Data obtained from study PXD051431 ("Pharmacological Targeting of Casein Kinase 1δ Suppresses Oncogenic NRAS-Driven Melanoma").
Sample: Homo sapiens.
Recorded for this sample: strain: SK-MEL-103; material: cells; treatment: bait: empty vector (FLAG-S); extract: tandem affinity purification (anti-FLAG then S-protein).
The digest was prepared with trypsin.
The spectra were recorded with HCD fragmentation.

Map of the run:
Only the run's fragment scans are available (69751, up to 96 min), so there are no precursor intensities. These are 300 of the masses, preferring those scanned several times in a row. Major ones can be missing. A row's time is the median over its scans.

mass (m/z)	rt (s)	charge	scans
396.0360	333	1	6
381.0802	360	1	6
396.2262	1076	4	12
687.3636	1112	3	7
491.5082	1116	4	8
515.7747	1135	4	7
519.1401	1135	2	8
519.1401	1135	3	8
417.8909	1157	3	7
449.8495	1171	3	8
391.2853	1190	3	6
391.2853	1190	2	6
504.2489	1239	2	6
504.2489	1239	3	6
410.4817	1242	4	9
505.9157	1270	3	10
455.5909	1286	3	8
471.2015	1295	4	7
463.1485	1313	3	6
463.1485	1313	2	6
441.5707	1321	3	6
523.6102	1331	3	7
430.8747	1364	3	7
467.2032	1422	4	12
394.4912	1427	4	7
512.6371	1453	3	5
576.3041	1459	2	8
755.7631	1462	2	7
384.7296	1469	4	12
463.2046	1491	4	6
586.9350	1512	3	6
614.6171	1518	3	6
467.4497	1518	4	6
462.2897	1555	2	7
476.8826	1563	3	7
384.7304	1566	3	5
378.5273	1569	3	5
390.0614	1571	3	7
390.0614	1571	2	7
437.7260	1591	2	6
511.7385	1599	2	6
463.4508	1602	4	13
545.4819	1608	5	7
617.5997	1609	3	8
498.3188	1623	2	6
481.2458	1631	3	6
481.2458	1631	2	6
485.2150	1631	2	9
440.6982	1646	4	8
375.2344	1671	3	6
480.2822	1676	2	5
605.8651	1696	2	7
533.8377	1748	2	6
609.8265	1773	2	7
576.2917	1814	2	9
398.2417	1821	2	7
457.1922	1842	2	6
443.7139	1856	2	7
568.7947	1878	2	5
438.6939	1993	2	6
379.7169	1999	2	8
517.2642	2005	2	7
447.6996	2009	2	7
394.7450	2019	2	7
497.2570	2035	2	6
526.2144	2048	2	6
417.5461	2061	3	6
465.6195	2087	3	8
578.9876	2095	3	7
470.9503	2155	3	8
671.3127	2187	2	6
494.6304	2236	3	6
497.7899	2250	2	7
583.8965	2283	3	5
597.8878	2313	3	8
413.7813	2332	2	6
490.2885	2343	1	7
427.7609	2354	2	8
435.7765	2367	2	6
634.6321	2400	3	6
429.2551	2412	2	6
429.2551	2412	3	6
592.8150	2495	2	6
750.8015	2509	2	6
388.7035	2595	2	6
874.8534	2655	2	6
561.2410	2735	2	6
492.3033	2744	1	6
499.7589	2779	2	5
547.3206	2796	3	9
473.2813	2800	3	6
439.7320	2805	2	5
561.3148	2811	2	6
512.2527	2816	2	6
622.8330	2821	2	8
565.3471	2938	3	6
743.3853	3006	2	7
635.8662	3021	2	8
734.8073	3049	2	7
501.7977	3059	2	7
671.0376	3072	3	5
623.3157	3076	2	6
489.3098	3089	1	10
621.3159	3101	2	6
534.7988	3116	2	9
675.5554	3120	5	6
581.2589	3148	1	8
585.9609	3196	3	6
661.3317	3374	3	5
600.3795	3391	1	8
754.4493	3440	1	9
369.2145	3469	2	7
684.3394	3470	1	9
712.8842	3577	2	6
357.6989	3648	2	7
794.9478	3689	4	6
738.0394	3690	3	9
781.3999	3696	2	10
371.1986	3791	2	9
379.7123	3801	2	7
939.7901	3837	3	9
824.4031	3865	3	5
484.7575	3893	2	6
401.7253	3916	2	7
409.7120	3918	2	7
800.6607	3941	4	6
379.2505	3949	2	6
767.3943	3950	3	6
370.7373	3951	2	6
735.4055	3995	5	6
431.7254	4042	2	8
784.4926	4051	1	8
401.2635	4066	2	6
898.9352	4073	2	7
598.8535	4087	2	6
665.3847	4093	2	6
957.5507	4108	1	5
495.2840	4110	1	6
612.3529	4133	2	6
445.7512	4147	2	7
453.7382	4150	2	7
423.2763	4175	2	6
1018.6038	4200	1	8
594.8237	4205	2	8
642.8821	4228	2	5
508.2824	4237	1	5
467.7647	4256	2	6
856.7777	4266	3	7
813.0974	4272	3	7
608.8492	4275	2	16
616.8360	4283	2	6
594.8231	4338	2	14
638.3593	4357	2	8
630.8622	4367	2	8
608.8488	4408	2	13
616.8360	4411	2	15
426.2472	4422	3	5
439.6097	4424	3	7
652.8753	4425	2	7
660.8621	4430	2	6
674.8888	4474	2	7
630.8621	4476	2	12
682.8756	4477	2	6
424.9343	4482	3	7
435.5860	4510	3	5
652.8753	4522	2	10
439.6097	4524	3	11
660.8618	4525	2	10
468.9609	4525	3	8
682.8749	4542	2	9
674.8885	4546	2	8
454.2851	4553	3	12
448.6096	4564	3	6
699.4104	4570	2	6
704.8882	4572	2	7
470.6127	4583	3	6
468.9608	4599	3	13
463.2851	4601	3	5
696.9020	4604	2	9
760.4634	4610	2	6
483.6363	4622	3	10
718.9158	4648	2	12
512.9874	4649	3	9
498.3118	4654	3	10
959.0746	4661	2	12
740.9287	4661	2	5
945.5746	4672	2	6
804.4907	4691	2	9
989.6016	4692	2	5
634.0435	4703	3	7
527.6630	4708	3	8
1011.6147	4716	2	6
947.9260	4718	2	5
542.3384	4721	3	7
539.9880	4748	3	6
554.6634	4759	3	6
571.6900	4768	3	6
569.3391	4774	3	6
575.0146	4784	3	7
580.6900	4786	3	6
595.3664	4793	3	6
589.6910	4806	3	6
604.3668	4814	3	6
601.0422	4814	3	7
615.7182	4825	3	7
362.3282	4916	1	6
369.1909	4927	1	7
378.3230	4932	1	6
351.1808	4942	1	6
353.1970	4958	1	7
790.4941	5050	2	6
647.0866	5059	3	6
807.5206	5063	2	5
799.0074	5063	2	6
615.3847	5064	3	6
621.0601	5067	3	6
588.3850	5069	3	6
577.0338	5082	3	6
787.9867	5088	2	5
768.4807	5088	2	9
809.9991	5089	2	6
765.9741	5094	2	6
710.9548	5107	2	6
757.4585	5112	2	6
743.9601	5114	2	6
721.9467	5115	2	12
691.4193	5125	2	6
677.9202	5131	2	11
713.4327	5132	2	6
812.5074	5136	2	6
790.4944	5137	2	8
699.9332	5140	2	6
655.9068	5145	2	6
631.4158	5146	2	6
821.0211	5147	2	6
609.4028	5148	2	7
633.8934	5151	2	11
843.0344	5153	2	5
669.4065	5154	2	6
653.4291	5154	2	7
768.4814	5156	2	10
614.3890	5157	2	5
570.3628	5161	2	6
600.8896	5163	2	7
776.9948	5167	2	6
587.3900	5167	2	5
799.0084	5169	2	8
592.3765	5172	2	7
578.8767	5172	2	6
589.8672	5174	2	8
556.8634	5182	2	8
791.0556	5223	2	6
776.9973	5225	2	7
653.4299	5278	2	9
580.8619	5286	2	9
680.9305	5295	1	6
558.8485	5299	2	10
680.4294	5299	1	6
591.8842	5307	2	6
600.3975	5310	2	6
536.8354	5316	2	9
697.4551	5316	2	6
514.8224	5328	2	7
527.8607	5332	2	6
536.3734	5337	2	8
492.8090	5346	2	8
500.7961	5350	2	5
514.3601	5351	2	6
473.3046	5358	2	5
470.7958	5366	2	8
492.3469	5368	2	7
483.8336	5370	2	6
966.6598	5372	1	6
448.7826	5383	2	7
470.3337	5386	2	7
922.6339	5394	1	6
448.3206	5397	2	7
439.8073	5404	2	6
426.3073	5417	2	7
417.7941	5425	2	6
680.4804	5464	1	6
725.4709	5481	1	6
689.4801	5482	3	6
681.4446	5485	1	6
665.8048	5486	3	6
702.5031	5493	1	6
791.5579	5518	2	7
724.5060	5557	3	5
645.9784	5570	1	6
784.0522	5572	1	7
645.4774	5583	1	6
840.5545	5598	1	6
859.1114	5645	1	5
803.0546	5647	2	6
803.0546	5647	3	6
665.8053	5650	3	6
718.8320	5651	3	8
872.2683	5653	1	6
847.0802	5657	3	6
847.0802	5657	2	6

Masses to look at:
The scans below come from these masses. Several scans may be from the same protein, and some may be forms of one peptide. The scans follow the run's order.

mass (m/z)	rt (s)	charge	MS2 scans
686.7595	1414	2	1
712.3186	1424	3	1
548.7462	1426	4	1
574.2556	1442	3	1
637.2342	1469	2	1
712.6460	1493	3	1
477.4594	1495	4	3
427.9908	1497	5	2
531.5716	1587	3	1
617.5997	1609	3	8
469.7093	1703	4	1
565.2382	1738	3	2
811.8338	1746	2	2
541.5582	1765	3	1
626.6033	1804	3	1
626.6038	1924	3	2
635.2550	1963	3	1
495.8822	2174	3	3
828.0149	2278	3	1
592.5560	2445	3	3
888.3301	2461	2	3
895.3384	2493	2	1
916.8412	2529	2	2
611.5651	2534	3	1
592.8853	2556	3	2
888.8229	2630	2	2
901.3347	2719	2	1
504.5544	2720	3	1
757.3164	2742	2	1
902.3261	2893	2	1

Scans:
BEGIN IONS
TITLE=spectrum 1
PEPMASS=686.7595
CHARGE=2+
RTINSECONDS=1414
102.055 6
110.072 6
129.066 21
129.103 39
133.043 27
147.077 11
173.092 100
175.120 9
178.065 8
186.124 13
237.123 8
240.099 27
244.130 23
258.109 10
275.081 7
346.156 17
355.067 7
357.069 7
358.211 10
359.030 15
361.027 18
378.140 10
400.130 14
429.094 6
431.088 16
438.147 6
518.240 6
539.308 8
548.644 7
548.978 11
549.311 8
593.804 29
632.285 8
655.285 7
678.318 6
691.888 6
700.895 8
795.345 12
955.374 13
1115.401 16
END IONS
Likeliest peptide: EQC[Carbamidomethyl]C[Carbamidomethyl]YNC[Carbamidomethyl]GKPG
Confidence: almost certain, 99%
Source protein: CCHC-type zinc finger nucleic acid binding protein (CNBP, P62633)
Matched peaks:
a(1)	102.055
imm C(cam)	133.043
y(2)	173.092
b(2)-H2O	240.099
b(2)	258.109
internal C[Carbamidomethyl]GK	346.156
y(4)	358.211
b(3)-H2O	400.130
internal C[Carbamidomethyl]YN	438.147
y(5)	518.240
y(6)	632.285
y(7)	795.345
y(8)	955.374
y(9)	1115.401

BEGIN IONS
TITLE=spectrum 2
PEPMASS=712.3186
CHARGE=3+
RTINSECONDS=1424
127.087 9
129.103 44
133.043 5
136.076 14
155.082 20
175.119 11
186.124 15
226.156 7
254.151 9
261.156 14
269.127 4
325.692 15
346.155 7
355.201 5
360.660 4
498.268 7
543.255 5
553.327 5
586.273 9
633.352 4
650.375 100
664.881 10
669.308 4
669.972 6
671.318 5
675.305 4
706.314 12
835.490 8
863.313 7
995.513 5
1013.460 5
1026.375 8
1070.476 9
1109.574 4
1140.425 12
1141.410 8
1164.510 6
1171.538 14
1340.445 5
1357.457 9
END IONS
Likeliest peptide: EREQC[Carbamidomethyl]C[Carbamidomethyl]YNC[Carbamidomethyl]GKPGHLAR
Confidence: almost certain, 99%
Source protein: CCHC-type zinc finger nucleic acid binding protein (CNBP, P62633)
Matched peaks:
internal PG-CO	127.087
imm C(cam)	133.043
imm Y	136.076
internal PG	155.082
y(1)	175.119
internal GK	186.124
internal KP	226.156
b(2)-NH3	269.127
y(6)++	325.692
internal C[Carbamidomethyl]GK	346.155
y(9)++	498.268
b(4)	543.255
y(5)	553.327
y(6)-NH3	633.352
y(6)	650.375
y(16)+++	669.308
p-H2O+++	706.314
y(8)	835.490
b(6)	863.313
y(9)	995.513
b(7)	1026.375
y(10)	1109.574
b(8)	1140.425
b(10)-NH3	1340.445
b(10)	1357.457

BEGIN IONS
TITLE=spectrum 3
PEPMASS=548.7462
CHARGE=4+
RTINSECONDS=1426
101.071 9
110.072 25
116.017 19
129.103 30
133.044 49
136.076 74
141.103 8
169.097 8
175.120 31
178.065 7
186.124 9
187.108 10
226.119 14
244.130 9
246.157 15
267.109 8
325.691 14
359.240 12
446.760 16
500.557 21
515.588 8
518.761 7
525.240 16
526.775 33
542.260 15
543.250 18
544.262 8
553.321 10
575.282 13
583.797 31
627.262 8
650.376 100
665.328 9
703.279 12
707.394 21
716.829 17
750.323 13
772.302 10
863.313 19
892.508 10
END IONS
Against scan 2, this peptide measures about 57.02 Da heavier. The peaks in common include that scan's b(4), b(6), y(1), y(5), y(6) and y(6)++. Shifted by that mass, divided by the ion's charge: scan 2's y(8) to 892.508, y(9)++ to 526.775.
Likeliest peptide: EREQC[Carbamidomethyl]C[Carbamidomethyl]YNC[Carbamidomethyl]GK[Carbamidomethyl]PGHLAR
Confidence: more likely than not, 70%
Could also be: another sequence or form - less likely, 30%
Source protein: CCHC-type zinc finger nucleic acid binding protein (CNBP, P62633), if the peptide is right
Matched peaks:
imm Q	101.071
imm H	110.072
imm C(cam)	133.044
imm Y	136.076
y(1)	175.120
y(2)	246.157
y(6)++	325.691
y(3)	359.240
y(8)++	446.760
b(4)-H2O	525.240
y(9)++	526.775
b(4)	543.250
y(5)	553.321
y(10)-NH3++	575.282
y(10)++	583.797
y(6)	650.376
y(11)++	665.328
b(5)	703.279
b(6)	863.313
y(8)	892.508

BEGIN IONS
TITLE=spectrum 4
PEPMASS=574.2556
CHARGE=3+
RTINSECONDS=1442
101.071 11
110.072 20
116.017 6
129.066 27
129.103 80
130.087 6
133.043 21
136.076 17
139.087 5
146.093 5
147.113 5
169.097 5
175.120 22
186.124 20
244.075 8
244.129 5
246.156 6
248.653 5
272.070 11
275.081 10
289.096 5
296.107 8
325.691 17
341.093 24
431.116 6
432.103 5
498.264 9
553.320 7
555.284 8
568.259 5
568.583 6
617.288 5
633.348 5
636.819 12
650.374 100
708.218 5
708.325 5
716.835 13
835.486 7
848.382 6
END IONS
Relative to scan 2, the neutral mass is about 414.19 Da lighter. Shared peaks include scan 2's y(1), y(5), y(6), y(6)++, y(8) and y(9)++.
Likeliest peptide: QC[Carbamidomethyl]C[Carbamidomethyl]YNC[Carbamidomethyl]GKPGHLAR
Confidence: almost certain, 99%
Source protein: CCHC-type zinc finger nucleic acid binding protein (CNBP, P62633)
Matched peaks:
a(1)	101.071
imm H	110.072
imm C(cam)	133.043
imm Y	136.076
y(1)	175.120
internal GK	186.124
y(2)	246.156
y(4)++	248.653
b(2)-NH3	272.070
internal NC[Carbamidomethyl]	275.081
b(2)	289.096
y(6)++	325.691
b(3)-H2O	431.116
b(3)-NH3	432.103
y(9)++	498.264
y(5)	553.320
y(10)++	555.284
p-H2O+++	568.259
p-NH3+++	568.583
y(6)-NH3	633.348
y(11)++	636.819
y(6)	650.374
b(5)-H2O	708.218
y(12)-NH3++	708.325
y(12)++	716.835
y(8)	835.486

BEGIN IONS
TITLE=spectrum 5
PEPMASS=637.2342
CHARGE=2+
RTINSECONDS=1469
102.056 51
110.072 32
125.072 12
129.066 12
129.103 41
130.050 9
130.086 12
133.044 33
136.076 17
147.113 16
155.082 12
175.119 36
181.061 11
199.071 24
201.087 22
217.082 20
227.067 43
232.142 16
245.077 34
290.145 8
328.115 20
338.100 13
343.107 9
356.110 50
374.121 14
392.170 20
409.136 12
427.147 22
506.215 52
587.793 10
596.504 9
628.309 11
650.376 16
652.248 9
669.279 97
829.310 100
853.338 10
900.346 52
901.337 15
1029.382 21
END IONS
Likeliest peptide: EDEAC[Carbamidomethyl]YNC[Carbamidomethyl]GR
Confidence: almost certain, 99%
Source protein: a variant or close relative of CCHC-type zinc finger nucleic acid binding protein (CNBP, P62633)
Matched peaks:
a(1)	102.056
imm C(cam)	133.044
imm Y	136.076
y(1)	175.119
internal EA	201.087
a(2)	217.082
b(2)-H2O	227.067
y(2)	232.142
b(2)	245.077
b(3)-H2O	356.110
b(3)	374.121
y(3)	392.170
b(4)-H2O	427.147
y(4)	506.215
y(5)-NH3	652.248
y(5)	669.279
y(6)	829.310
y(7)	900.346
y(8)	1029.382

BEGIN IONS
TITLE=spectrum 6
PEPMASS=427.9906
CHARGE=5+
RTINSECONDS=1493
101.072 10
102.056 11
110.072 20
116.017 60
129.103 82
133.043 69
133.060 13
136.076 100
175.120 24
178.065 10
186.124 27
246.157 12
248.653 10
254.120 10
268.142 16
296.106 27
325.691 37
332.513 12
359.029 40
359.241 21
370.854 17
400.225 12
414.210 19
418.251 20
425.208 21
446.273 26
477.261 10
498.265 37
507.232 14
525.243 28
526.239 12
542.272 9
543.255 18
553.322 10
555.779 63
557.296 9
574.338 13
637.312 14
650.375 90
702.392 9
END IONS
Against scan 2, the neutral mass is about 0.98 Da heavier. Recurring here: that scan's b(4), y(1), y(5), y(6), y(6)++ and y(9)++.
Likeliest peptide: EREQC[Carbamidomethyl]C[Carbamidomethyl]YN[Deamidated]C[Carbamidomethyl]GKPGHLAR
Confidence: almost certain, 99%
Source protein: CCHC-type zinc finger nucleic acid binding protein (CNBP, P62633)
Matched peaks:
imm Q	101.072
a(1)	102.056
imm H	110.072
imm C(cam)	133.043
imm Y	136.076
y(1)	175.120
internal GK	186.124
y(2)	246.157
y(4)++	248.653
b(2)-H2O	268.142
y(6)++	325.691
y(9)+++	332.513
y(3)	359.241
y(10)+++	370.854
internal REQ	414.210
y(8)++	418.251
y(11)+++	425.208
y(9)++	498.265
b(4)-H2O	525.243
b(4)	543.255
y(5)	553.322
y(10)++	555.779
y(11)++	637.312
y(6)	650.375

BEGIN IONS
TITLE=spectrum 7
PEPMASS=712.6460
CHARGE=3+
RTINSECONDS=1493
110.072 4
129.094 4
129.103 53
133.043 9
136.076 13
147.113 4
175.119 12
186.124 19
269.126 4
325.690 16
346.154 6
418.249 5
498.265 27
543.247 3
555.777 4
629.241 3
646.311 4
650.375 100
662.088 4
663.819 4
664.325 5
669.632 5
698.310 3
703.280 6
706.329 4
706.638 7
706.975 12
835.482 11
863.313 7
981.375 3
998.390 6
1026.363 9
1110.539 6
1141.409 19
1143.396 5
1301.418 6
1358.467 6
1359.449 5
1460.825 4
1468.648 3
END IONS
The same neutral mass as scan 6, at another charge and at about the same time. The peaks in common include scan 6's b(4), y(1), y(6), y(6)++, y(8)++, y(9)++ and y(10)++.
Likeliest peptide: EREQC[Carbamidomethyl]C[Carbamidomethyl]YN[Deamidated]C[Carbamidomethyl]GKPGHLAR
Confidence: almost certain, 99%
Source protein: CCHC-type zinc finger nucleic acid binding protein (CNBP, P62633)
Matched peaks:
imm H	110.072
imm C(cam)	133.043
imm Y	136.076
y(1)	175.119
internal GK	186.124
b(2)-NH3	269.126
y(6)++	325.690
internal C[Carbamidomethyl]GK	346.154
y(8)++	418.249
y(9)++	498.265
b(4)	543.247
y(10)++	555.777
y(6)	650.375
y(16)+++	669.632
b(5)	703.280
p-H2O+++	706.638
p-NH3+++	706.975
y(8)	835.482
b(6)	863.313
b(7)	1026.363
y(10)	1110.539
b(8)	1141.409
b(9)	1301.418
b(10)	1358.467

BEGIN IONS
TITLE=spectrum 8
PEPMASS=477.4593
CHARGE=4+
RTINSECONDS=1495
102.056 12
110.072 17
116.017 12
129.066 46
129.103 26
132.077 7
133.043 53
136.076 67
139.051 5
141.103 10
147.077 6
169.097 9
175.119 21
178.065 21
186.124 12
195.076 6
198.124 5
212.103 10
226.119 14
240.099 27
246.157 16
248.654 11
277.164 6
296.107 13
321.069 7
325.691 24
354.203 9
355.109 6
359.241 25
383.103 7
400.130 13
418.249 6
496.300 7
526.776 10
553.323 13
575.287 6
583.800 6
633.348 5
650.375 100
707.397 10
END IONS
Against scan 4, this peptide measures about 186.06 Da heavier. The peaks in common include scan 4's y(1), y(2), y(4)++, y(5), y(6) and y(6)++.
Likeliest peptide: EQC[Carbamidomethyl]C[Carbamidomethyl]YNC[Carbamidomethyl]GK[Carbamidomethyl]PGHLAR
Confidence: more likely than not, 75%
Could also be: another sequence or form - less likely, 25%
Source protein: CCHC-type zinc finger nucleic acid binding protein (CNBP, P62633), if the peptide is right
Matched peaks:
a(1)	102.056
imm H	110.072
imm C(cam)	133.043
imm Y	136.076
y(1)	175.119
b(2)-H2O	240.099
y(2)	246.157
y(4)++	248.654
y(5)++	277.164
internal C[Carbamidomethyl]C[Carbamidomethyl]	321.069
y(6)++	325.691
y(3)	359.241
b(3)-H2O	400.130
y(7)++	418.249
y(4)	496.300
y(9)++	526.776
y(5)	553.323
y(10)-NH3++	575.287
y(10)++	583.800
y(6)-NH3	633.348
y(6)	650.375

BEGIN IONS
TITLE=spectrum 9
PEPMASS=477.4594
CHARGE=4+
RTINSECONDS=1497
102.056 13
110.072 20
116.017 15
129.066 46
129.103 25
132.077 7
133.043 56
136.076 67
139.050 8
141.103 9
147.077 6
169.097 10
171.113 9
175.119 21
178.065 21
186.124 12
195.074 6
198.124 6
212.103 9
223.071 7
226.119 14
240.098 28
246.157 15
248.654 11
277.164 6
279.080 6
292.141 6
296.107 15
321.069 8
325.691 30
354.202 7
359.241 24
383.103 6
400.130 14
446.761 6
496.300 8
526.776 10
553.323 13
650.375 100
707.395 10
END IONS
Relative to scan 4, the neutral mass is about 186.06 Da heavier. The peaks in common include scan 4's y(1), y(2), y(4)++, y(5), y(6) and y(6)++.
Likeliest peptide: EQC[Carbamidomethyl]C[Carbamidomethyl]YNC[Carbamidomethyl]GK[Carbamidomethyl]PGHLAR
Confidence: more likely than not, 70%
Could also be: another sequence or form - less likely, 30%
Source protein: CCHC-type zinc finger nucleic acid binding protein (CNBP, P62633), if the peptide is right
Matched peaks:
a(1)	102.056
imm H	110.072
imm C(cam)	133.043
imm Y	136.076
y(1)	175.119
b(2)-H2O	240.098
y(2)	246.157
y(4)++	248.654
y(5)++	277.164
internal PGH	292.141
internal C[Carbamidomethyl]C[Carbamidomethyl]	321.069
y(6)++	325.691
y(3)	359.241
b(3)-H2O	400.130
y(8)++	446.761
y(4)	496.300
y(9)++	526.776
y(5)	553.323
y(6)	650.375

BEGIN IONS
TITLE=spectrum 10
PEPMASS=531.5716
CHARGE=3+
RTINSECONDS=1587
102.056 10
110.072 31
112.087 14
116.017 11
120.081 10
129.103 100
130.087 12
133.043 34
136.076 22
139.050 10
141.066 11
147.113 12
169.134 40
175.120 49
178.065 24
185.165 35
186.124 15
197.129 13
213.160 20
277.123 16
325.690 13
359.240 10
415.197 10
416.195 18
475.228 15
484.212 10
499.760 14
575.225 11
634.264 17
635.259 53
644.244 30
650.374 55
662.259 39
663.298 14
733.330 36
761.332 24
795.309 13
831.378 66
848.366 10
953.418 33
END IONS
Likeliest peptide: REEC[Carbamidomethyl]SVPVC[Carbamidomethyl]GQDR isolated at M+1
Confidence: highly likely, 90%
Matched peaks:
imm E	102.056
imm R-NH3	112.087
imm C(cam)	133.043
y(1)	175.120
b(3)	415.197
y(7)++	416.195
y(4)	475.228
b(4)	575.225
a(5)	634.264
y(5)	635.259
b(5)-H2O	644.244
b(5)	662.259
a(6)	733.330
b(6)	761.332
y(7)	831.378

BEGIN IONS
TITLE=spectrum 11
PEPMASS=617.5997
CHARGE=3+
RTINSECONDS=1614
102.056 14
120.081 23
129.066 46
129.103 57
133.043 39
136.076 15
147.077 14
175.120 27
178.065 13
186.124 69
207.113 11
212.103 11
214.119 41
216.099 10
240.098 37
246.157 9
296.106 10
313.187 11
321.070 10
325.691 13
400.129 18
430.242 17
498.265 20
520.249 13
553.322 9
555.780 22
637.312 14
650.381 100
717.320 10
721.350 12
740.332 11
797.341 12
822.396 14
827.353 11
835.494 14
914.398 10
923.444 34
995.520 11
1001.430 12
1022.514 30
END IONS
Relative to scan 7, the neutral mass is about 285.14 Da lighter. The peaks in common include scan 7's y(1), y(6), y(6)++, y(8), y(9)++ and y(10)++.
Likeliest peptide: EQC[Carbamidomethyl]C[Carbamidomethyl]YN[Deamidated]C[Carbamidomethyl]GKPGHLAR
Confidence: almost certain, 99%
Source protein: CCHC-type zinc finger nucleic acid binding protein (CNBP, P62633)
Matched peaks:
a(1)	102.056
imm C(cam)	133.043
imm Y	136.076
y(1)	175.120
b(2)-H2O	240.098
y(2)	246.157
y(6)++	325.691
b(3)-H2O	400.129
y(9)++	498.265
y(5)	553.322
y(10)++	555.780
y(11)++	637.312
y(6)	650.381
y(12)++	717.320
y(13)++	797.341
y(8)	835.494
y(9)	995.520

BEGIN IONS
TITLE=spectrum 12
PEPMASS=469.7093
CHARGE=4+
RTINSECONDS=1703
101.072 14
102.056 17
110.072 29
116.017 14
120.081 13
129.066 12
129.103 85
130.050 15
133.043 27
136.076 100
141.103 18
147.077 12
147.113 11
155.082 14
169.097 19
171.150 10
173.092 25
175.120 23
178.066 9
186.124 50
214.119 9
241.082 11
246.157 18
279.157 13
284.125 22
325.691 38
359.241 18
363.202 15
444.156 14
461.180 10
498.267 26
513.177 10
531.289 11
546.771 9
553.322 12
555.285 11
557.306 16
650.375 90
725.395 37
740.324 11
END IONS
Compared with scan 11, this peptide measures about 25.03 Da heavier. The peaks in common include scan 11's y(1), y(2), y(5), y(6), y(6)++ and y(9)++.
Likeliest peptide: [Delta:H(2)C(2)]-EQC[Carbamidomethyl]C[Carbamidomethyl]YNC[Carbamidomethyl]GKPGHLAR
Confidence: highly likely, 85%
Could also be: another sequence or form - less likely, 15%
Source protein: CCHC-type zinc finger nucleic acid binding protein (CNBP, P62633)
Matched peaks:
imm Q	101.072
imm E	102.056
imm H	110.072
imm C(cam)	133.043
imm Y	136.076
internal PG	155.082
y(1)	175.120
internal GK	186.124
y(2)	246.157
b(2)	284.125
y(6)++	325.691
y(3)	359.241
b(3)	444.156
y(9)++	498.267
y(10)-NH3++	546.771
y(5)	553.322
y(10)++	555.285
y(6)	650.375

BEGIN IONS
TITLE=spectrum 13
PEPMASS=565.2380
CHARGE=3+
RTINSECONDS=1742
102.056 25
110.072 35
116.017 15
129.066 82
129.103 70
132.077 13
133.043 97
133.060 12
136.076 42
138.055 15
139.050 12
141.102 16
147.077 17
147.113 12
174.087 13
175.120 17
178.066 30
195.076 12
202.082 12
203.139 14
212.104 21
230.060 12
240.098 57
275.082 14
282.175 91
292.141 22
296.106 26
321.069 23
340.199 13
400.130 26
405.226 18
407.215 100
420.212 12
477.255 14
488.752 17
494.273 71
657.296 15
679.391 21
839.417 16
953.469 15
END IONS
Compared with scan 1, this peptide measures about 321.19 Da heavier. Moved by the same mass: that scan's y(2) to 494.273 (y(5) here), y(4) to 679.391 (y(7) here), y(5) to 839.417 (y(8) here), y(6) to 953.469 (y(9) here).
Likeliest peptide: EQC[Carbamidomethyl]C[Carbamidomethyl]YNC[Carbamidomethyl]GKPGHLA
Confidence: highly likely, 90%
Source protein: CCHC-type zinc finger nucleic acid binding protein (CNBP, P62633)
Matched peaks:
a(1)	102.056
imm H	110.072
imm C(cam)	133.043
imm Y	136.076
y(2)	203.139
b(2)-H2O	240.098
internal PGH	292.141
y(3)	340.199
b(3)-H2O	400.130
internal PGHL	405.226
y(8)++	420.212
y(5)	494.273
y(7)	679.391
y(8)	839.417
y(9)	953.469

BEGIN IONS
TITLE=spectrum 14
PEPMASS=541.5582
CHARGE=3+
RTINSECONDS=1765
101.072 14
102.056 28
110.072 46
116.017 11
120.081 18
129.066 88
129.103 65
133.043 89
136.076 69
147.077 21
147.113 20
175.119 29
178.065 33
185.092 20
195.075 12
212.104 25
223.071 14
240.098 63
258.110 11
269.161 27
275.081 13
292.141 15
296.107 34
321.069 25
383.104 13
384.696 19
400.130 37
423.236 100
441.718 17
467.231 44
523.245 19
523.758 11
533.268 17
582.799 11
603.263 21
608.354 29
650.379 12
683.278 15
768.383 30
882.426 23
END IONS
Against scan 13, the neutral mass is about 71.04 Da lighter. Shifted by that mass, divided by the ion's charge: that scan's y(3) to 269.161 (y(2) here), y(5) to 423.236 (y(4) here), y(7) to 608.354 (y(6) here), y(8) to 768.383 (y(7) here), y(8)++ to 384.696 (y(7)++ here).
Likeliest peptide: EQC[Carbamidomethyl]C[Carbamidomethyl]YNC[Carbamidomethyl]GKPGHL
Confidence: almost certain, 99%
Source protein: CCHC-type zinc finger nucleic acid binding protein (CNBP, P62633)
Matched peaks:
imm Q	101.072
a(1)	102.056
imm H	110.072
imm C(cam)	133.043
imm Y	136.076
b(2)-H2O	240.098
b(2)	258.110
y(2)	269.161
internal NC[Carbamidomethyl]	275.081
internal PGH	292.141
internal C[Carbamidomethyl]C[Carbamidomethyl]	321.069
y(7)++	384.696
b(3)-H2O	400.130
y(4)	423.236
y(8)++	441.718
y(9)++	523.245
y(10)++	603.263
y(6)	608.354
y(11)++	683.278
y(7)	768.383
y(8)	882.426

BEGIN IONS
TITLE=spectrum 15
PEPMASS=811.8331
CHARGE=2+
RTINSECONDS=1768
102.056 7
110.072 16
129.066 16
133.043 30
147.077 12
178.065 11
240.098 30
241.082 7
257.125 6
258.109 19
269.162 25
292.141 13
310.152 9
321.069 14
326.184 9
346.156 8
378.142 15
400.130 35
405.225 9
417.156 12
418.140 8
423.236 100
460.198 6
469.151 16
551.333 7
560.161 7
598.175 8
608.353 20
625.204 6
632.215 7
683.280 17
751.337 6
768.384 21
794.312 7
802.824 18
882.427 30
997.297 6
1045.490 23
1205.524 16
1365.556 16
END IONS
The same neutral mass as scan 14, at another charge and at about the same time. Recurring here: scan 14's b(2), y(2), y(4), y(6), y(7), y(8) and y(11)++.
Likeliest peptide: EQC[Carbamidomethyl]C[Carbamidomethyl]YNC[Carbamidomethyl]GKPGHL
Confidence: almost certain, 99%
Source protein: CCHC-type zinc finger nucleic acid binding protein (CNBP, P62633)
Matched peaks:
a(1)	102.056
imm H	110.072
imm C(cam)	133.043
b(2)-H2O	240.098
b(2)-NH3	241.082
b(2)	258.109
y(2)	269.162
internal PGH	292.141
internal C[Carbamidomethyl]C[Carbamidomethyl]	321.069
y(3)	326.184
internal C[Carbamidomethyl]GK	346.156
b(3)-H2O	400.130
y(4)-H2O	405.225
b(3)	418.140
y(4)	423.236
internal NC[Carbamidomethyl]GK	460.198
y(5)	551.333
b(4)-H2O	560.161
internal C[Carbamidomethyl]C[Carbamidomethyl]YN	598.175
y(6)	608.353
y(11)++	683.280
y(7)	768.384
p-H2O++	802.824
y(8)	882.427
b(7)-H2O	997.297
y(9)	1045.490
y(10)	1205.524
y(11)	1365.556

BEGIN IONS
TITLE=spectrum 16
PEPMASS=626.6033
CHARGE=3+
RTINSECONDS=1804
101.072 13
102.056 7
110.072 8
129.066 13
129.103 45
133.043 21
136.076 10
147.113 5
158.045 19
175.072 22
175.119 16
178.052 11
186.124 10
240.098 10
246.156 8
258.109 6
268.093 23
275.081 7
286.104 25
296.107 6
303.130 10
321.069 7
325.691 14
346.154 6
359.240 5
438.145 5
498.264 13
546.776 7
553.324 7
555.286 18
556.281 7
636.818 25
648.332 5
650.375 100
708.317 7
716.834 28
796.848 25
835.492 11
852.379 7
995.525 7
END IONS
Relative to scan 12, this peptide measures about 1.98 Da heavier. Recurring here: that scan's y(1), y(2), y(3), y(5), y(6), y(6)++, y(9)++ and y(10)++. Moved by the same mass: that scan's b(2) to 286.104.
Likeliest peptide: [Formyl]-EQC[Carbamidomethyl]C[Carbamidomethyl]YNC[Carbamidomethyl]GKPGHLAR
Confidence: highly likely, 90%
Source protein: CCHC-type zinc finger nucleic acid binding protein (CNBP, P62633)
Matched peaks:
imm Q	101.072
imm E	102.056
imm H	110.072
imm C(cam)	133.043
imm Y	136.076
b(1)	158.045
y(1)	175.119
internal GK	186.124
y(2)	246.156
a(2)	258.109
b(2)-H2O	268.093
internal NC[Carbamidomethyl]	275.081
b(2)	286.104
internal C[Carbamidomethyl]C[Carbamidomethyl]	321.069
y(6)++	325.691
internal C[Carbamidomethyl]GK	346.154
y(3)	359.240
internal C[Carbamidomethyl]YN	438.145
y(9)++	498.264
y(10)-NH3++	546.776
y(5)	553.324
y(10)++	555.286
y(11)++	636.818
y(6)	650.375
y(12)-NH3++	708.317
y(12)++	716.834
y(13)++	796.848
y(8)	835.492
y(9)	995.525

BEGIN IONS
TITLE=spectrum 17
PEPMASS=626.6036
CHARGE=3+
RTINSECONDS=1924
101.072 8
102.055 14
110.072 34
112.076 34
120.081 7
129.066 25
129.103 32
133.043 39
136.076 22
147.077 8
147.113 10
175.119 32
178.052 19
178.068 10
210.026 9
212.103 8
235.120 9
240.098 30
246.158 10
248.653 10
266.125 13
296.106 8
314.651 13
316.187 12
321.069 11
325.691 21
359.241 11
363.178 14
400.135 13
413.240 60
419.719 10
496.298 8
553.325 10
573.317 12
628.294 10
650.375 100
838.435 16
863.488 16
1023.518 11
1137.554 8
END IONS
Same precursor as scan 16, but 2 min later. A modification may sit on another residue here, which would move the fragments between the two sites. Recurring here: scan 16's y(1), y(2), y(3), y(5), y(6) and y(6)++.
Likeliest peptide: EQC[Carbamidomethyl]C[Carbamidomethyl]YNC[Carbamidomethyl]GK[Formyl]PGHLAR
Confidence: highly likely, 90%
Source protein: CCHC-type zinc finger nucleic acid binding protein (CNBP, P62633)
Matched peaks:
imm Q	101.072
a(1)	102.055
imm H	110.072
imm C(cam)	133.043
imm Y	136.076
y(1)	175.119
b(2)-H2O	240.098
y(2)	246.158
y(4)++	248.653
internal C[Carbamidomethyl]C[Carbamidomethyl]	321.069
y(6)++	325.691
y(3)	359.241
b(3)-H2O	400.135
y(4)	496.298
y(5)	553.325
y(6)	650.375
y(8)	863.488
y(9)	1023.518
y(10)	1137.554

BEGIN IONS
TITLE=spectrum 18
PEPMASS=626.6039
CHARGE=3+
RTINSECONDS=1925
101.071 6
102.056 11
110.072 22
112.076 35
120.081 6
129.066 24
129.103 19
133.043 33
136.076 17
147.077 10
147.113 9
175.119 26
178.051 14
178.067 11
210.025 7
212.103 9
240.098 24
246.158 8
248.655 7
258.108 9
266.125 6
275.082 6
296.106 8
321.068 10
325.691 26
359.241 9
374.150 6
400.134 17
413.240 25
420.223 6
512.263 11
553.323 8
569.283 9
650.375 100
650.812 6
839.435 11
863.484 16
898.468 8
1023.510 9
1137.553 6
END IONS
Same precursor as scan 17 and at about the same time. Recurring here: scan 17's y(3), y(4)++, y(5), y(6), y(6)++, y(8), y(9) and y(10).
Likeliest peptide: EQC[Carbamidomethyl]C[Carbamidomethyl]YNC[Carbamidomethyl]GK[Formyl]PGHLAR
Confidence: highly likely, 90%
Source protein: CCHC-type zinc finger nucleic acid binding protein (CNBP, P62633)
Matched peaks:
imm Q	101.071
a(1)	102.056
imm H	110.072
imm C(cam)	133.043
imm Y	136.076
y(1)	175.119
b(2)-H2O	240.098
y(2)	246.158
y(4)++	248.655
b(2)	258.108
internal NC[Carbamidomethyl]	275.082
internal C[Carbamidomethyl]C[Carbamidomethyl]	321.068
y(6)++	325.691
y(3)	359.241
internal C[Carbamidomethyl]GK[Formyl]	374.150
b(3)-H2O	400.134
y(9)++	512.263
y(5)	553.323
y(10)++	569.283
y(6)	650.375
y(11)++	650.812
y(8)	863.484
y(9)	1023.510
y(10)	1137.553

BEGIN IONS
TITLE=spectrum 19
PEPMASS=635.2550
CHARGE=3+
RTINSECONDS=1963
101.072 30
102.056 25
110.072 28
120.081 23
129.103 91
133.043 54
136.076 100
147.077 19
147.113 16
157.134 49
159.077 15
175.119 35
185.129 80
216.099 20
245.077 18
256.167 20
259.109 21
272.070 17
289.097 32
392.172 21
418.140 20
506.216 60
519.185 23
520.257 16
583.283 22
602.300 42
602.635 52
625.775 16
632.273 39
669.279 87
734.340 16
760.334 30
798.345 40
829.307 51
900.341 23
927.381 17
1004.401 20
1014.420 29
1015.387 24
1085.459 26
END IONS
Likeliest peptide: KDC[Carbamidomethyl]DLQEDAC[Carbamidomethyl]YNC[Carbamidomethyl]GR
Confidence: almost certain, 99%
Source protein: CCHC-type zinc finger nucleic acid binding protein (CNBP, P62633)
Matched peaks:
imm Q	101.072
imm E	102.056
imm C(cam)	133.043
imm Y	136.076
y(1)	175.119
y(3)	392.172
y(4)	506.216
b(4)	519.185
b(5)	632.273
y(5)	669.279
b(6)	760.334
y(6)	829.307
y(7)	900.341
b(8)	1004.401

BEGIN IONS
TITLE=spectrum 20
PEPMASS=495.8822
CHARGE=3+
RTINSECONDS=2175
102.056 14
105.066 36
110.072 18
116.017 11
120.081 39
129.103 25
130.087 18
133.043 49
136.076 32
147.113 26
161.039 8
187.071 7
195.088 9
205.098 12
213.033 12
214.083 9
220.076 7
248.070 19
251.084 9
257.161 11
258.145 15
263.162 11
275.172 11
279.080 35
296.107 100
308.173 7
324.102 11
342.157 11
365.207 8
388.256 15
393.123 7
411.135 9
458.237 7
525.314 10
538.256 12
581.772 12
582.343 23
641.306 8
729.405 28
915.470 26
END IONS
Likeliest peptide: C[Carbamidomethyl]YSC[Carbamidomethyl]GEFGHIQK
Confidence: almost certain, 99%
Source protein: CCHC-type zinc finger nucleic acid binding protein (CNBP, P62633)
Matched peaks:
imm E	102.056
imm H	110.072
imm F	120.081
y(1)-H2O	129.103
y(1)-NH3	130.087
a(1)	133.043
imm Y	136.076
y(1)	147.113
internal GE	187.071
internal GH	195.088
internal FG	205.098
internal SC[Carbamidomethyl]-CO	220.076
internal SC[Carbamidomethyl]	248.070
y(2)-H2O	257.161
y(2)-NH3	258.145
y(4)++	263.162
y(2)	275.172
a(2)	296.107
internal GHI	308.173
b(2)	324.102
internal FGH	342.157
y(6)++	365.207
y(3)	388.256
b(3)-H2O	393.123
b(3)	411.135
y(8)++	458.237
y(4)	525.314
y(9)++	538.256
y(10)++	581.772
y(6)	729.405
y(8)	915.470

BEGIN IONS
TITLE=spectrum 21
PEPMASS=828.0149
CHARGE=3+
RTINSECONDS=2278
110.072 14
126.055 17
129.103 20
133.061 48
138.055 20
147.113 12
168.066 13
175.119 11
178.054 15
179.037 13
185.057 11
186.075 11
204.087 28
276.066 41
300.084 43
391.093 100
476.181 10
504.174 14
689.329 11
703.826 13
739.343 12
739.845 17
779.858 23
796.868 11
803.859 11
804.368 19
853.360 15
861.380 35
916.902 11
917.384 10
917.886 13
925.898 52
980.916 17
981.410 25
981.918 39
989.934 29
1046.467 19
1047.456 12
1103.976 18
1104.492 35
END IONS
Likeliest peptide: DC[Carbamidomethyl]DLQEDEAC[Carbamidomethyl]YNC[Carbamidomethyl]GR[Methyl]GGHIAK
Confidence: less likely, 35%
Could also be: another sequence or form - more likely than not, 65%
Source protein: a variant or close relative of CCHC-type zinc finger nucleic acid binding protein (CNBP, P62633), if the peptide is right
Matched peaks:
imm H	110.072
y(1)-H2O	129.103
y(1)	147.113
b(2)	276.066
b(3)	391.093
a(4)	476.181
b(4)	504.174
y(12)++	703.826
y(13)++	739.343
y(13)++ isotope	739.845
y(14)++	803.859
y(15)++	861.380
y(16)-H2O++	916.902
y(16)-NH3++	917.384
y(16)-NH3++ isotope	917.886
y(16)++	925.898
y(17)-H2O++	980.916
y(17)-NH3++	981.410
y(17)-NH3++ isotope	981.918
y(17)++	989.934
y(18)++	1046.467
y(19)++	1103.976

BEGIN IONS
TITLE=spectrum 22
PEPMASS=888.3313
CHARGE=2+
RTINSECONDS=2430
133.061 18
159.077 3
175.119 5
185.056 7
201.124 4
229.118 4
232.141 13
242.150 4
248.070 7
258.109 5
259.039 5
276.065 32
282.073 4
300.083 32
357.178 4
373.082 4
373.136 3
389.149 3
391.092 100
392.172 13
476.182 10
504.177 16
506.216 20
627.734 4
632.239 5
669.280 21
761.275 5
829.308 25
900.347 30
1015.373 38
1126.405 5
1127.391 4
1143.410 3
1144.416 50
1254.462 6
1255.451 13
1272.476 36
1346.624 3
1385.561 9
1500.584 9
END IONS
Relative to scan 19, the neutral mass is about 128.10 Da lighter. Shared peaks include that scan's y(1), y(3), y(4), y(5), y(6) and y(7). Moved by the same mass: scan 19's b(4) to 391.092 (b(3) here), b(5) to 504.177 (b(4) here), b(6) to 632.239 (b(5) here).
Likeliest peptide: DC[Carbamidomethyl]DLQEDAC[Carbamidomethyl]YNC[Carbamidomethyl]GR
Confidence: almost certain, 99%
Source protein: CCHC-type zinc finger nucleic acid binding protein (CNBP, P62633)
Matched peaks:
y(1)	175.119
internal DL-CO	201.124
internal DL	229.118
y(2)	232.141
internal LQ	242.150
a(2)	248.070
internal QE	258.109
b(2)	276.065
internal DLQ	357.178
b(3)-H2O	373.082
internal QED	373.136
internal C[Carbamidomethyl]DL	389.149
b(3)	391.092
y(3)	392.172
a(4)	476.182
b(4)	504.177
y(4)	506.216
y(10)-H2O++	627.734
b(5)	632.239
y(5)	669.280
b(6)	761.275
y(6)	829.308
y(7)	900.347
y(8)	1015.373
y(9)-H2O	1126.405
y(9)-NH3	1127.391
y(9)	1144.416
y(10)-H2O	1254.462
y(10)-NH3	1255.451
y(10)	1272.476
y(11)	1385.561
y(12)	1500.584

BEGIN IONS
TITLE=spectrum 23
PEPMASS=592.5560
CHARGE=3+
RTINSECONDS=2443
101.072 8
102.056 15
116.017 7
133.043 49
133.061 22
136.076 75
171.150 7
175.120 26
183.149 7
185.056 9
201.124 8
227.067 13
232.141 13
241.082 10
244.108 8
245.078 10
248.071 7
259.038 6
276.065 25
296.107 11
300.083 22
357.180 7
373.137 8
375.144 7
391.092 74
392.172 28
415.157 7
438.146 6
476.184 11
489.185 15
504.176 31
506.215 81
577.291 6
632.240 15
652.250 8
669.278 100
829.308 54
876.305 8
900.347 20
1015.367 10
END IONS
The same neutral mass as scan 22, in a different charge state and at about the same time. Recurring here: that scan's y(1), y(2), y(3), y(4), y(5), y(6), y(7) and y(8).
Likeliest peptide: DC[Carbamidomethyl]DLQEDAC[Carbamidomethyl]YNC[Carbamidomethyl]GR
Confidence: almost certain, 99%
Source protein: CCHC-type zinc finger nucleic acid binding protein (CNBP, P62633)
Matched peaks:
imm Q	101.072
imm E	102.056
imm C(cam)	133.043
imm Y	136.076
y(1)	175.120
internal ED-H2O	227.067
y(2)	232.141
internal ED	245.078
a(2)	248.071
b(2)	276.065
internal DLQ	357.180
internal QED	373.137
y(3)-NH3	375.144
b(3)	391.092
y(3)	392.172
y(6)++	415.157
internal C[Carbamidomethyl]YN	438.146
a(4)	476.184
y(4)-NH3	489.185
b(4)	504.176
y(4)	506.215
b(5)	632.240
y(5)-NH3	652.250
y(5)	669.278
y(6)	829.308
b(7)	876.305
y(7)	900.347
y(8)	1015.367

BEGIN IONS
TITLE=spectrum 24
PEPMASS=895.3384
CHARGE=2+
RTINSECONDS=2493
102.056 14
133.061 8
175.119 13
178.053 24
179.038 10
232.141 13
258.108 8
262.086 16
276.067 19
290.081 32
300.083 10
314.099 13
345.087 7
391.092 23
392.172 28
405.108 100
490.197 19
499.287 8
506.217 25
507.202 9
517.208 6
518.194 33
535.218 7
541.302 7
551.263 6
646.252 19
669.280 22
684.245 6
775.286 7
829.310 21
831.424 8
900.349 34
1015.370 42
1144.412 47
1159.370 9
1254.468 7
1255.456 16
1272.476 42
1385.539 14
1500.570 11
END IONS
Likeliest peptide: not identified

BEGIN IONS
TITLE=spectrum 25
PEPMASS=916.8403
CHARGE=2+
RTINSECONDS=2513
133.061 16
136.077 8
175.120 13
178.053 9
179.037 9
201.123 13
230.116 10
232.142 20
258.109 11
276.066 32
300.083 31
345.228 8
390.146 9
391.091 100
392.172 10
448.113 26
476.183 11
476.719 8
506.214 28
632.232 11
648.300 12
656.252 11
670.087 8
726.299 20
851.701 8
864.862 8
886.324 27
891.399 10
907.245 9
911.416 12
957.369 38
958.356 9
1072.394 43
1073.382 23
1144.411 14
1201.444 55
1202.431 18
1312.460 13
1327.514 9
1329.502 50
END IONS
Likeliest peptide: no reliable match

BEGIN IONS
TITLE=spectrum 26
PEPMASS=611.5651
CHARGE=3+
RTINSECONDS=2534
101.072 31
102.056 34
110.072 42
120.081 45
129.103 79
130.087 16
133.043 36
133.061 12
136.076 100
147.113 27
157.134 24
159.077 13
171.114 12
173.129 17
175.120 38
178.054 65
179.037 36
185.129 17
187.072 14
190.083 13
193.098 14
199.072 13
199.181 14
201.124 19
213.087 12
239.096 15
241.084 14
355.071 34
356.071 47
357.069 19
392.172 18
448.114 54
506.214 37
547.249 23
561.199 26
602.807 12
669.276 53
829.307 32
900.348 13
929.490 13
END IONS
Against scan 22, the neutral mass is about 57.03 Da heavier. Recurring here: scan 22's y(1), y(3), y(4), y(5), y(6) and y(7). Shifted by that mass: that scan's b(3) to 448.114, b(4) to 561.199.
Likeliest peptide: [Carbamidomethyl]-DC[Carbamidomethyl]DLQEDAC[Carbamidomethyl]YNC[Carbamidomethyl]GR
Confidence: more likely than not, 70%
Could also be: another sequence or form - less likely, 30%
Source protein: CCHC-type zinc finger nucleic acid binding protein (CNBP, P62633), if the peptide is right
Matched peaks:
imm Q	101.072
imm E	102.056
imm C(cam)	133.043
imm Y	136.076
y(1)	175.120
y(3)	392.172
b(3)	448.114
y(4)	506.214
b(4)	561.199
y(5)	669.276
y(6)	829.307
y(7)	900.348

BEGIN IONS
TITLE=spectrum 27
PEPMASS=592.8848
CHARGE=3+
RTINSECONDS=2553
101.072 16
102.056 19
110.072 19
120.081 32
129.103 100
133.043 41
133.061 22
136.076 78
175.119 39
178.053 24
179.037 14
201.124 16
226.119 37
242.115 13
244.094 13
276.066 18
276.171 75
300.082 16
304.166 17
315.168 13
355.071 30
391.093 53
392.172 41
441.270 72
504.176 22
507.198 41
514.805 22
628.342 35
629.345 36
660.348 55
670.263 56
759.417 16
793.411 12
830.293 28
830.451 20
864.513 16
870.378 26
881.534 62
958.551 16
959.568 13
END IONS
Compared with scan 22, this peptide measures about 0.98 Da heavier. Recurring here: scan 22's b(2), b(3), b(4), y(1) and y(3). Shifted by that mass: that scan's y(4) to 507.198, y(5) to 670.263, y(6) to 830.293.
Likeliest peptide: DC[Carbamidomethyl]DLQEDAC[Carbamidomethyl]YN[Deamidated]C[Carbamidomethyl]GR
Confidence: almost certain, 99%
Source protein: CCHC-type zinc finger nucleic acid binding protein (CNBP, P62633)
Matched peaks:
imm Q	101.072
imm E	102.056
imm C(cam)	133.043
imm Y	136.076
y(1)	175.119
b(2)	276.066
b(3)	391.093
y(3)	392.172
b(4)	504.176
y(4)	507.198
y(5)	670.263
y(6)	830.293

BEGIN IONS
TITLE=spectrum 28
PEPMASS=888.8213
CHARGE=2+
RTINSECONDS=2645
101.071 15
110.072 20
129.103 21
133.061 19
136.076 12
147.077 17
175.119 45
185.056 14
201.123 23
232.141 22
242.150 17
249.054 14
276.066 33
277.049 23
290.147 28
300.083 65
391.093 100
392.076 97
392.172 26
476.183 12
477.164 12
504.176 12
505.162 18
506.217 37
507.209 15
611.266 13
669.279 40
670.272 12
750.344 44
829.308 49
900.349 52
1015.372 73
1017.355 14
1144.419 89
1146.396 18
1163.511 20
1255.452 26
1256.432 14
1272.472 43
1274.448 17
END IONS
Likeliest peptide: DC[Carbamidomethyl]DLQEDAC[Carbamidomethyl]YNC[Carbamidomethyl]GR isolated at M+1
Confidence: about even, 55%
Could also be: DC[Carbamidomethyl]DLQ[Deamidated]EDAC[Carbamidomethyl]YNC[Carbamidomethyl]GR - less likely, 5%; another sequence or form - about even, 40%
Either deamidation, or the instrument picked a heavier isotope.
Source protein: CCHC-type zinc finger nucleic acid binding protein (CNBP, P62633), if the peptide is right
Matched peaks for the first candidate:
imm Q	101.071
imm Y	136.076
y(1)	175.119
y(2)	232.141
internal LQ	242.150
b(2)	276.066
b(3)	391.093
y(3)	392.172
a(4)	476.183
b(4)	504.176
y(4)	506.217
y(5)	669.279
y(6)	829.308
y(7)	900.349
y(8)	1015.372
y(9)	1144.419
y(10)-NH3	1255.452
y(10)	1272.472

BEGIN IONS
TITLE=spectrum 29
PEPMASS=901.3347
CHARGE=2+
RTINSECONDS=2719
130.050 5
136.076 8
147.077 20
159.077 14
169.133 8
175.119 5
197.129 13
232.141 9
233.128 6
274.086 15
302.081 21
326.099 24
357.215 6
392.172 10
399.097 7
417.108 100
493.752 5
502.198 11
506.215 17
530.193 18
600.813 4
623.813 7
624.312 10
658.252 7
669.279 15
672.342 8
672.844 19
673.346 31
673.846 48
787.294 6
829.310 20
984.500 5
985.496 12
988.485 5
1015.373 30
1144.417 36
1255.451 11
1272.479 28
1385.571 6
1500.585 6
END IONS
Compared with scan 22, this peptide measures about 26.01 Da heavier. The peaks in common include that scan's y(4), y(5), y(6), y(8), y(9), y(10), y(11) and y(12). Moved by the same mass: that scan's b(2) to 302.081, b(3) to 417.108, b(4) to 530.193, b(5) to 658.252, b(6) to 787.294.
Likeliest peptide: [Delta:H(2)C(2)]-DC[Carbamidomethyl]DLQEDAC[Carbamidomethyl]YNC[Carbamidomethyl]GR
Confidence: highly likely, 85%
Could also be: another sequence or form - less likely, 15%
Source protein: CCHC-type zinc finger nucleic acid binding protein (CNBP, P62633)
Matched peaks:
imm Y	136.076
y(1)	175.119
y(2)	232.141
a(2)	274.086
b(2)	302.081
y(3)	392.172
b(3)-H2O	399.097
b(3)	417.108
a(4)	502.198
y(4)	506.215
b(4)	530.193
b(5)	658.252
y(5)	669.279
b(6)	787.294
y(6)	829.310
y(8)	1015.373
y(9)	1144.417
y(10)-NH3	1255.451
y(10)	1272.479
y(11)	1385.571
y(12)	1500.585

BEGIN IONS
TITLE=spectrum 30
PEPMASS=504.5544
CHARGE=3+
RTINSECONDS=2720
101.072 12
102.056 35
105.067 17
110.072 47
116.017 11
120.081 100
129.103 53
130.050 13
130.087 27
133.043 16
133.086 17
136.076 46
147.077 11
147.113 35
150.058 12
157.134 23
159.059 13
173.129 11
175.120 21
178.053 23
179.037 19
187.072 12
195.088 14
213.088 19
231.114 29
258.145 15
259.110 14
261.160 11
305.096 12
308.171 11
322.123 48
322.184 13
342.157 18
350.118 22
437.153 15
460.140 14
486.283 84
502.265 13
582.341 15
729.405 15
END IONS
Likeliest peptide: [Delta:H(2)C(2)]-C[Carbamidomethyl]YSC[Carbamidomethyl]GEFGHIQK
Confidence: about even, 40%
Could also be: another sequence or form - about even, 60%
Source protein: CCHC-type zinc finger nucleic acid binding protein (CNBP, P62633), if the peptide is right
Matched peaks:
imm Q	101.072
imm E	102.056
imm H	110.072
imm F	120.081
y(1)-H2O	129.103
y(1)-NH3	130.087
imm C(cam)	133.043
imm Y	136.076
y(1)	147.113
a(1)	159.059
internal GE	187.072
internal GH	195.088
y(2)-NH3	258.145
internal GHI	308.171
a(2)	322.123
internal FGH	342.157
b(2)	350.118
b(3)	437.153
y(5)	582.341
y(6)	729.405

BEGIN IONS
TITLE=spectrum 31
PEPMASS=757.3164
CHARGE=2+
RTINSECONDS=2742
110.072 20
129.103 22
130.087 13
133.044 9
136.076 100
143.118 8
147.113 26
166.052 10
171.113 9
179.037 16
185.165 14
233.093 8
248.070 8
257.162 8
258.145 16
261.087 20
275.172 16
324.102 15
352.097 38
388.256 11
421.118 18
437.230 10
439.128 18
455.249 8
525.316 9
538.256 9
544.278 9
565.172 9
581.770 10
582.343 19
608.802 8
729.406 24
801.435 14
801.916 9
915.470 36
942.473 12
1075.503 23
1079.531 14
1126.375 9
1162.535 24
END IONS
Compared with scan 20, the neutral mass is about 27.99 Da heavier. Recurring here: scan 20's y(1), y(2), y(3), y(4), y(6), y(8), y(9)++ and y(10)++. Shifted by that mass: scan 20's b(2) to 352.097, b(3) to 439.128.
Likeliest peptide: [Formyl]-C[Carbamidomethyl]YSC[Carbamidomethyl]GEFGHIQK
Confidence: highly likely, 90%
Source protein: CCHC-type zinc finger nucleic acid binding protein (CNBP, P62633)
Matched peaks:
imm H	110.072
y(1)-H2O	129.103
y(1)-NH3	130.087
imm C(cam)	133.044
imm Y	136.076
y(1)	147.113
internal SC[Carbamidomethyl]	248.070
y(2)-H2O	257.162
y(2)-NH3	258.145
y(2)	275.172
a(2)	324.102
b(2)	352.097
y(3)	388.256
b(3)-H2O	421.118
b(3)	439.128
y(4)	525.316
y(9)++	538.256
y(10)++	581.770
y(5)	582.343
y(6)	729.406
y(8)	915.470
y(9)	1075.503
b(9)	1126.375
y(10)	1162.535

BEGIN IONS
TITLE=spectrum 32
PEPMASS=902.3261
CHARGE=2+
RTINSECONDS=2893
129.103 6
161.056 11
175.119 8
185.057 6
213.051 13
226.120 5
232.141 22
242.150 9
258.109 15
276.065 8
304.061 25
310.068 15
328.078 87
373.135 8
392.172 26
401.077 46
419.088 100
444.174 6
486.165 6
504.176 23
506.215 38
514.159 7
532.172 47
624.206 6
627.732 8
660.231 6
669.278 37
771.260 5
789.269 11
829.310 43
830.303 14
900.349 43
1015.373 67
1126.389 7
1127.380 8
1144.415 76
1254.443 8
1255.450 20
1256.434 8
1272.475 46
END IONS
Against scan 22, this peptide measures about 27.99 Da heavier. The peaks in common include that scan's y(3), y(4), y(5), y(6), y(7), y(8), y(9) and y(10). Moved by the same mass: that scan's b(2) to 304.061, b(3) to 419.088, b(4) to 532.172, b(5) to 660.231, b(6) to 789.269.
Likeliest peptide: [Formyl]-DC[Carbamidomethyl]DLQEDAC[Carbamidomethyl]YNC[Carbamidomethyl]GR
Confidence: highly likely, 85%
Could also be: another sequence or form - less likely, 15%
Source protein: CCHC-type zinc finger nucleic acid binding protein (CNBP, P62633)
Matched peaks:
y(1)	175.119
y(2)	232.141
internal LQ	242.150
internal QE	258.109
a(2)	276.065
b(2)	304.061
internal QED	373.135
y(3)	392.172
b(3)-H2O	401.077
b(3)	419.088
internal QEDA	444.174
a(4)	504.176
y(4)	506.215
b(4)-H2O	514.159
b(4)	532.172
y(10)-H2O++	627.732
b(5)	660.231
y(5)	669.278
b(6)-H2O	771.260
b(6)	789.269
y(6)	829.310
y(7)	900.349
y(8)	1015.373
y(9)-NH3	1127.380
y(9)	1144.415
y(10)-NH3	1255.450
y(10)	1272.475

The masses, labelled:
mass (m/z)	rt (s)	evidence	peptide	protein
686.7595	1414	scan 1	EQC[Carbamidomethyl]C[Carbamidomethyl]YNC[Carbamidomethyl]GKPG	CNBP
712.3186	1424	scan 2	EREQC[Carbamidomethyl]C[Carbamidomethyl]YNC[Carbamidomethyl]GKPGHLAR	CNBP
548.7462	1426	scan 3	EREQC[Carbamidomethyl]C[Carbamidomethyl]YNC[Carbamidomethyl]GK[Carbamidomethyl]PGHLAR (uncertain)	CNBP, if the peptide is right
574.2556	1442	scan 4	QC[Carbamidomethyl]C[Carbamidomethyl]YNC[Carbamidomethyl]GKPGHLAR	CNBP
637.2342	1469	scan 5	EDEAC[Carbamidomethyl]YNC[Carbamidomethyl]GR	a variant or close relative of CNBP
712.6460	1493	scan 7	EREQC[Carbamidomethyl]C[Carbamidomethyl]YN[Deamidated]C[Carbamidomethyl]GKPGHLAR	CNBP
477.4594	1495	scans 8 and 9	EQC[Carbamidomethyl]C[Carbamidomethyl]YNC[Carbamidomethyl]GK[Carbamidomethyl]PGHLAR (uncertain)	CNBP, if the peptide is right
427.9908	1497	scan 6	EREQC[Carbamidomethyl]C[Carbamidomethyl]YN[Deamidated]C[Carbamidomethyl]GKPGHLAR	CNBP
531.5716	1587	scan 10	REEC[Carbamidomethyl]SVPVC[Carbamidomethyl]GQDR isolated at M+1	-
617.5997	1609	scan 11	EQC[Carbamidomethyl]C[Carbamidomethyl]YN[Deamidated]C[Carbamidomethyl]GKPGHLAR	CNBP
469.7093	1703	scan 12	[Delta:H(2)C(2)]-EQC[Carbamidomethyl]C[Carbamidomethyl]YNC[Carbamidomethyl]GKPGHLAR	CNBP
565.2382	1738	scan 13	EQC[Carbamidomethyl]C[Carbamidomethyl]YNC[Carbamidomethyl]GKPGHLA	CNBP
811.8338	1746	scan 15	EQC[Carbamidomethyl]C[Carbamidomethyl]YNC[Carbamidomethyl]GKPGHL	CNBP
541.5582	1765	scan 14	EQC[Carbamidomethyl]C[Carbamidomethyl]YNC[Carbamidomethyl]GKPGHL	CNBP
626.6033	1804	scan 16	[Formyl]-EQC[Carbamidomethyl]C[Carbamidomethyl]YNC[Carbamidomethyl]GKPGHLAR	CNBP
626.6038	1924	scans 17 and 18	EQC[Carbamidomethyl]C[Carbamidomethyl]YNC[Carbamidomethyl]GK[Formyl]PGHLAR	CNBP
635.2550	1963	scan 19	KDC[Carbamidomethyl]DLQEDAC[Carbamidomethyl]YNC[Carbamidomethyl]GR	CNBP
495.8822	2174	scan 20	C[Carbamidomethyl]YSC[Carbamidomethyl]GEFGHIQK	CNBP
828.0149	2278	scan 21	DC[Carbamidomethyl]DLQEDEAC[Carbamidomethyl]YNC[Carbamidomethyl]GR[Methyl]GGHIAK (only a guess)	a variant or close relative of CNBP, if the peptide is right
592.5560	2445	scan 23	DC[Carbamidomethyl]DLQEDAC[Carbamidomethyl]YNC[Carbamidomethyl]GR	CNBP
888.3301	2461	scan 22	DC[Carbamidomethyl]DLQEDAC[Carbamidomethyl]YNC[Carbamidomethyl]GR	CNBP
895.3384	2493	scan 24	unknown	-
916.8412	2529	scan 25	unknown	-
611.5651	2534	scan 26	[Carbamidomethyl]-DC[Carbamidomethyl]DLQEDAC[Carbamidomethyl]YNC[Carbamidomethyl]GR (uncertain)	CNBP, if the peptide is right
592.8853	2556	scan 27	DC[Carbamidomethyl]DLQEDAC[Carbamidomethyl]YN[Deamidated]C[Carbamidomethyl]GR	CNBP
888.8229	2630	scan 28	DC[Carbamidomethyl]DLQEDAC[Carbamidomethyl]YNC[Carbamidomethyl]GR isolated at M+1 (uncertain)	CNBP, if the peptide is right
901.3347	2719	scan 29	[Delta:H(2)C(2)]-DC[Carbamidomethyl]DLQEDAC[Carbamidomethyl]YNC[Carbamidomethyl]GR	CNBP
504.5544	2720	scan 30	[Delta:H(2)C(2)]-C[Carbamidomethyl]YSC[Carbamidomethyl]GEFGHIQK (only a guess)	CNBP, if the peptide is right
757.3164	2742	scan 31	[Formyl]-C[Carbamidomethyl]YSC[Carbamidomethyl]GEFGHIQK	CNBP
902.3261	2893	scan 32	[Formyl]-DC[Carbamidomethyl]DLQEDAC[Carbamidomethyl]YNC[Carbamidomethyl]GR	CNBP

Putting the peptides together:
- Scans 1, 2, 4, 5, 6, 7, 11, 12, 13, 14, 15, 16, 17, 18, 19, 20, 22, 23, 27, 29, 31 and 32: 10 peptides of CCHC-type zinc finger nucleic acid binding protein (CNBP, P62633) or of its close relatives. Scans 3, 8, 9, 21, 26, 28 and 30 may belong here too.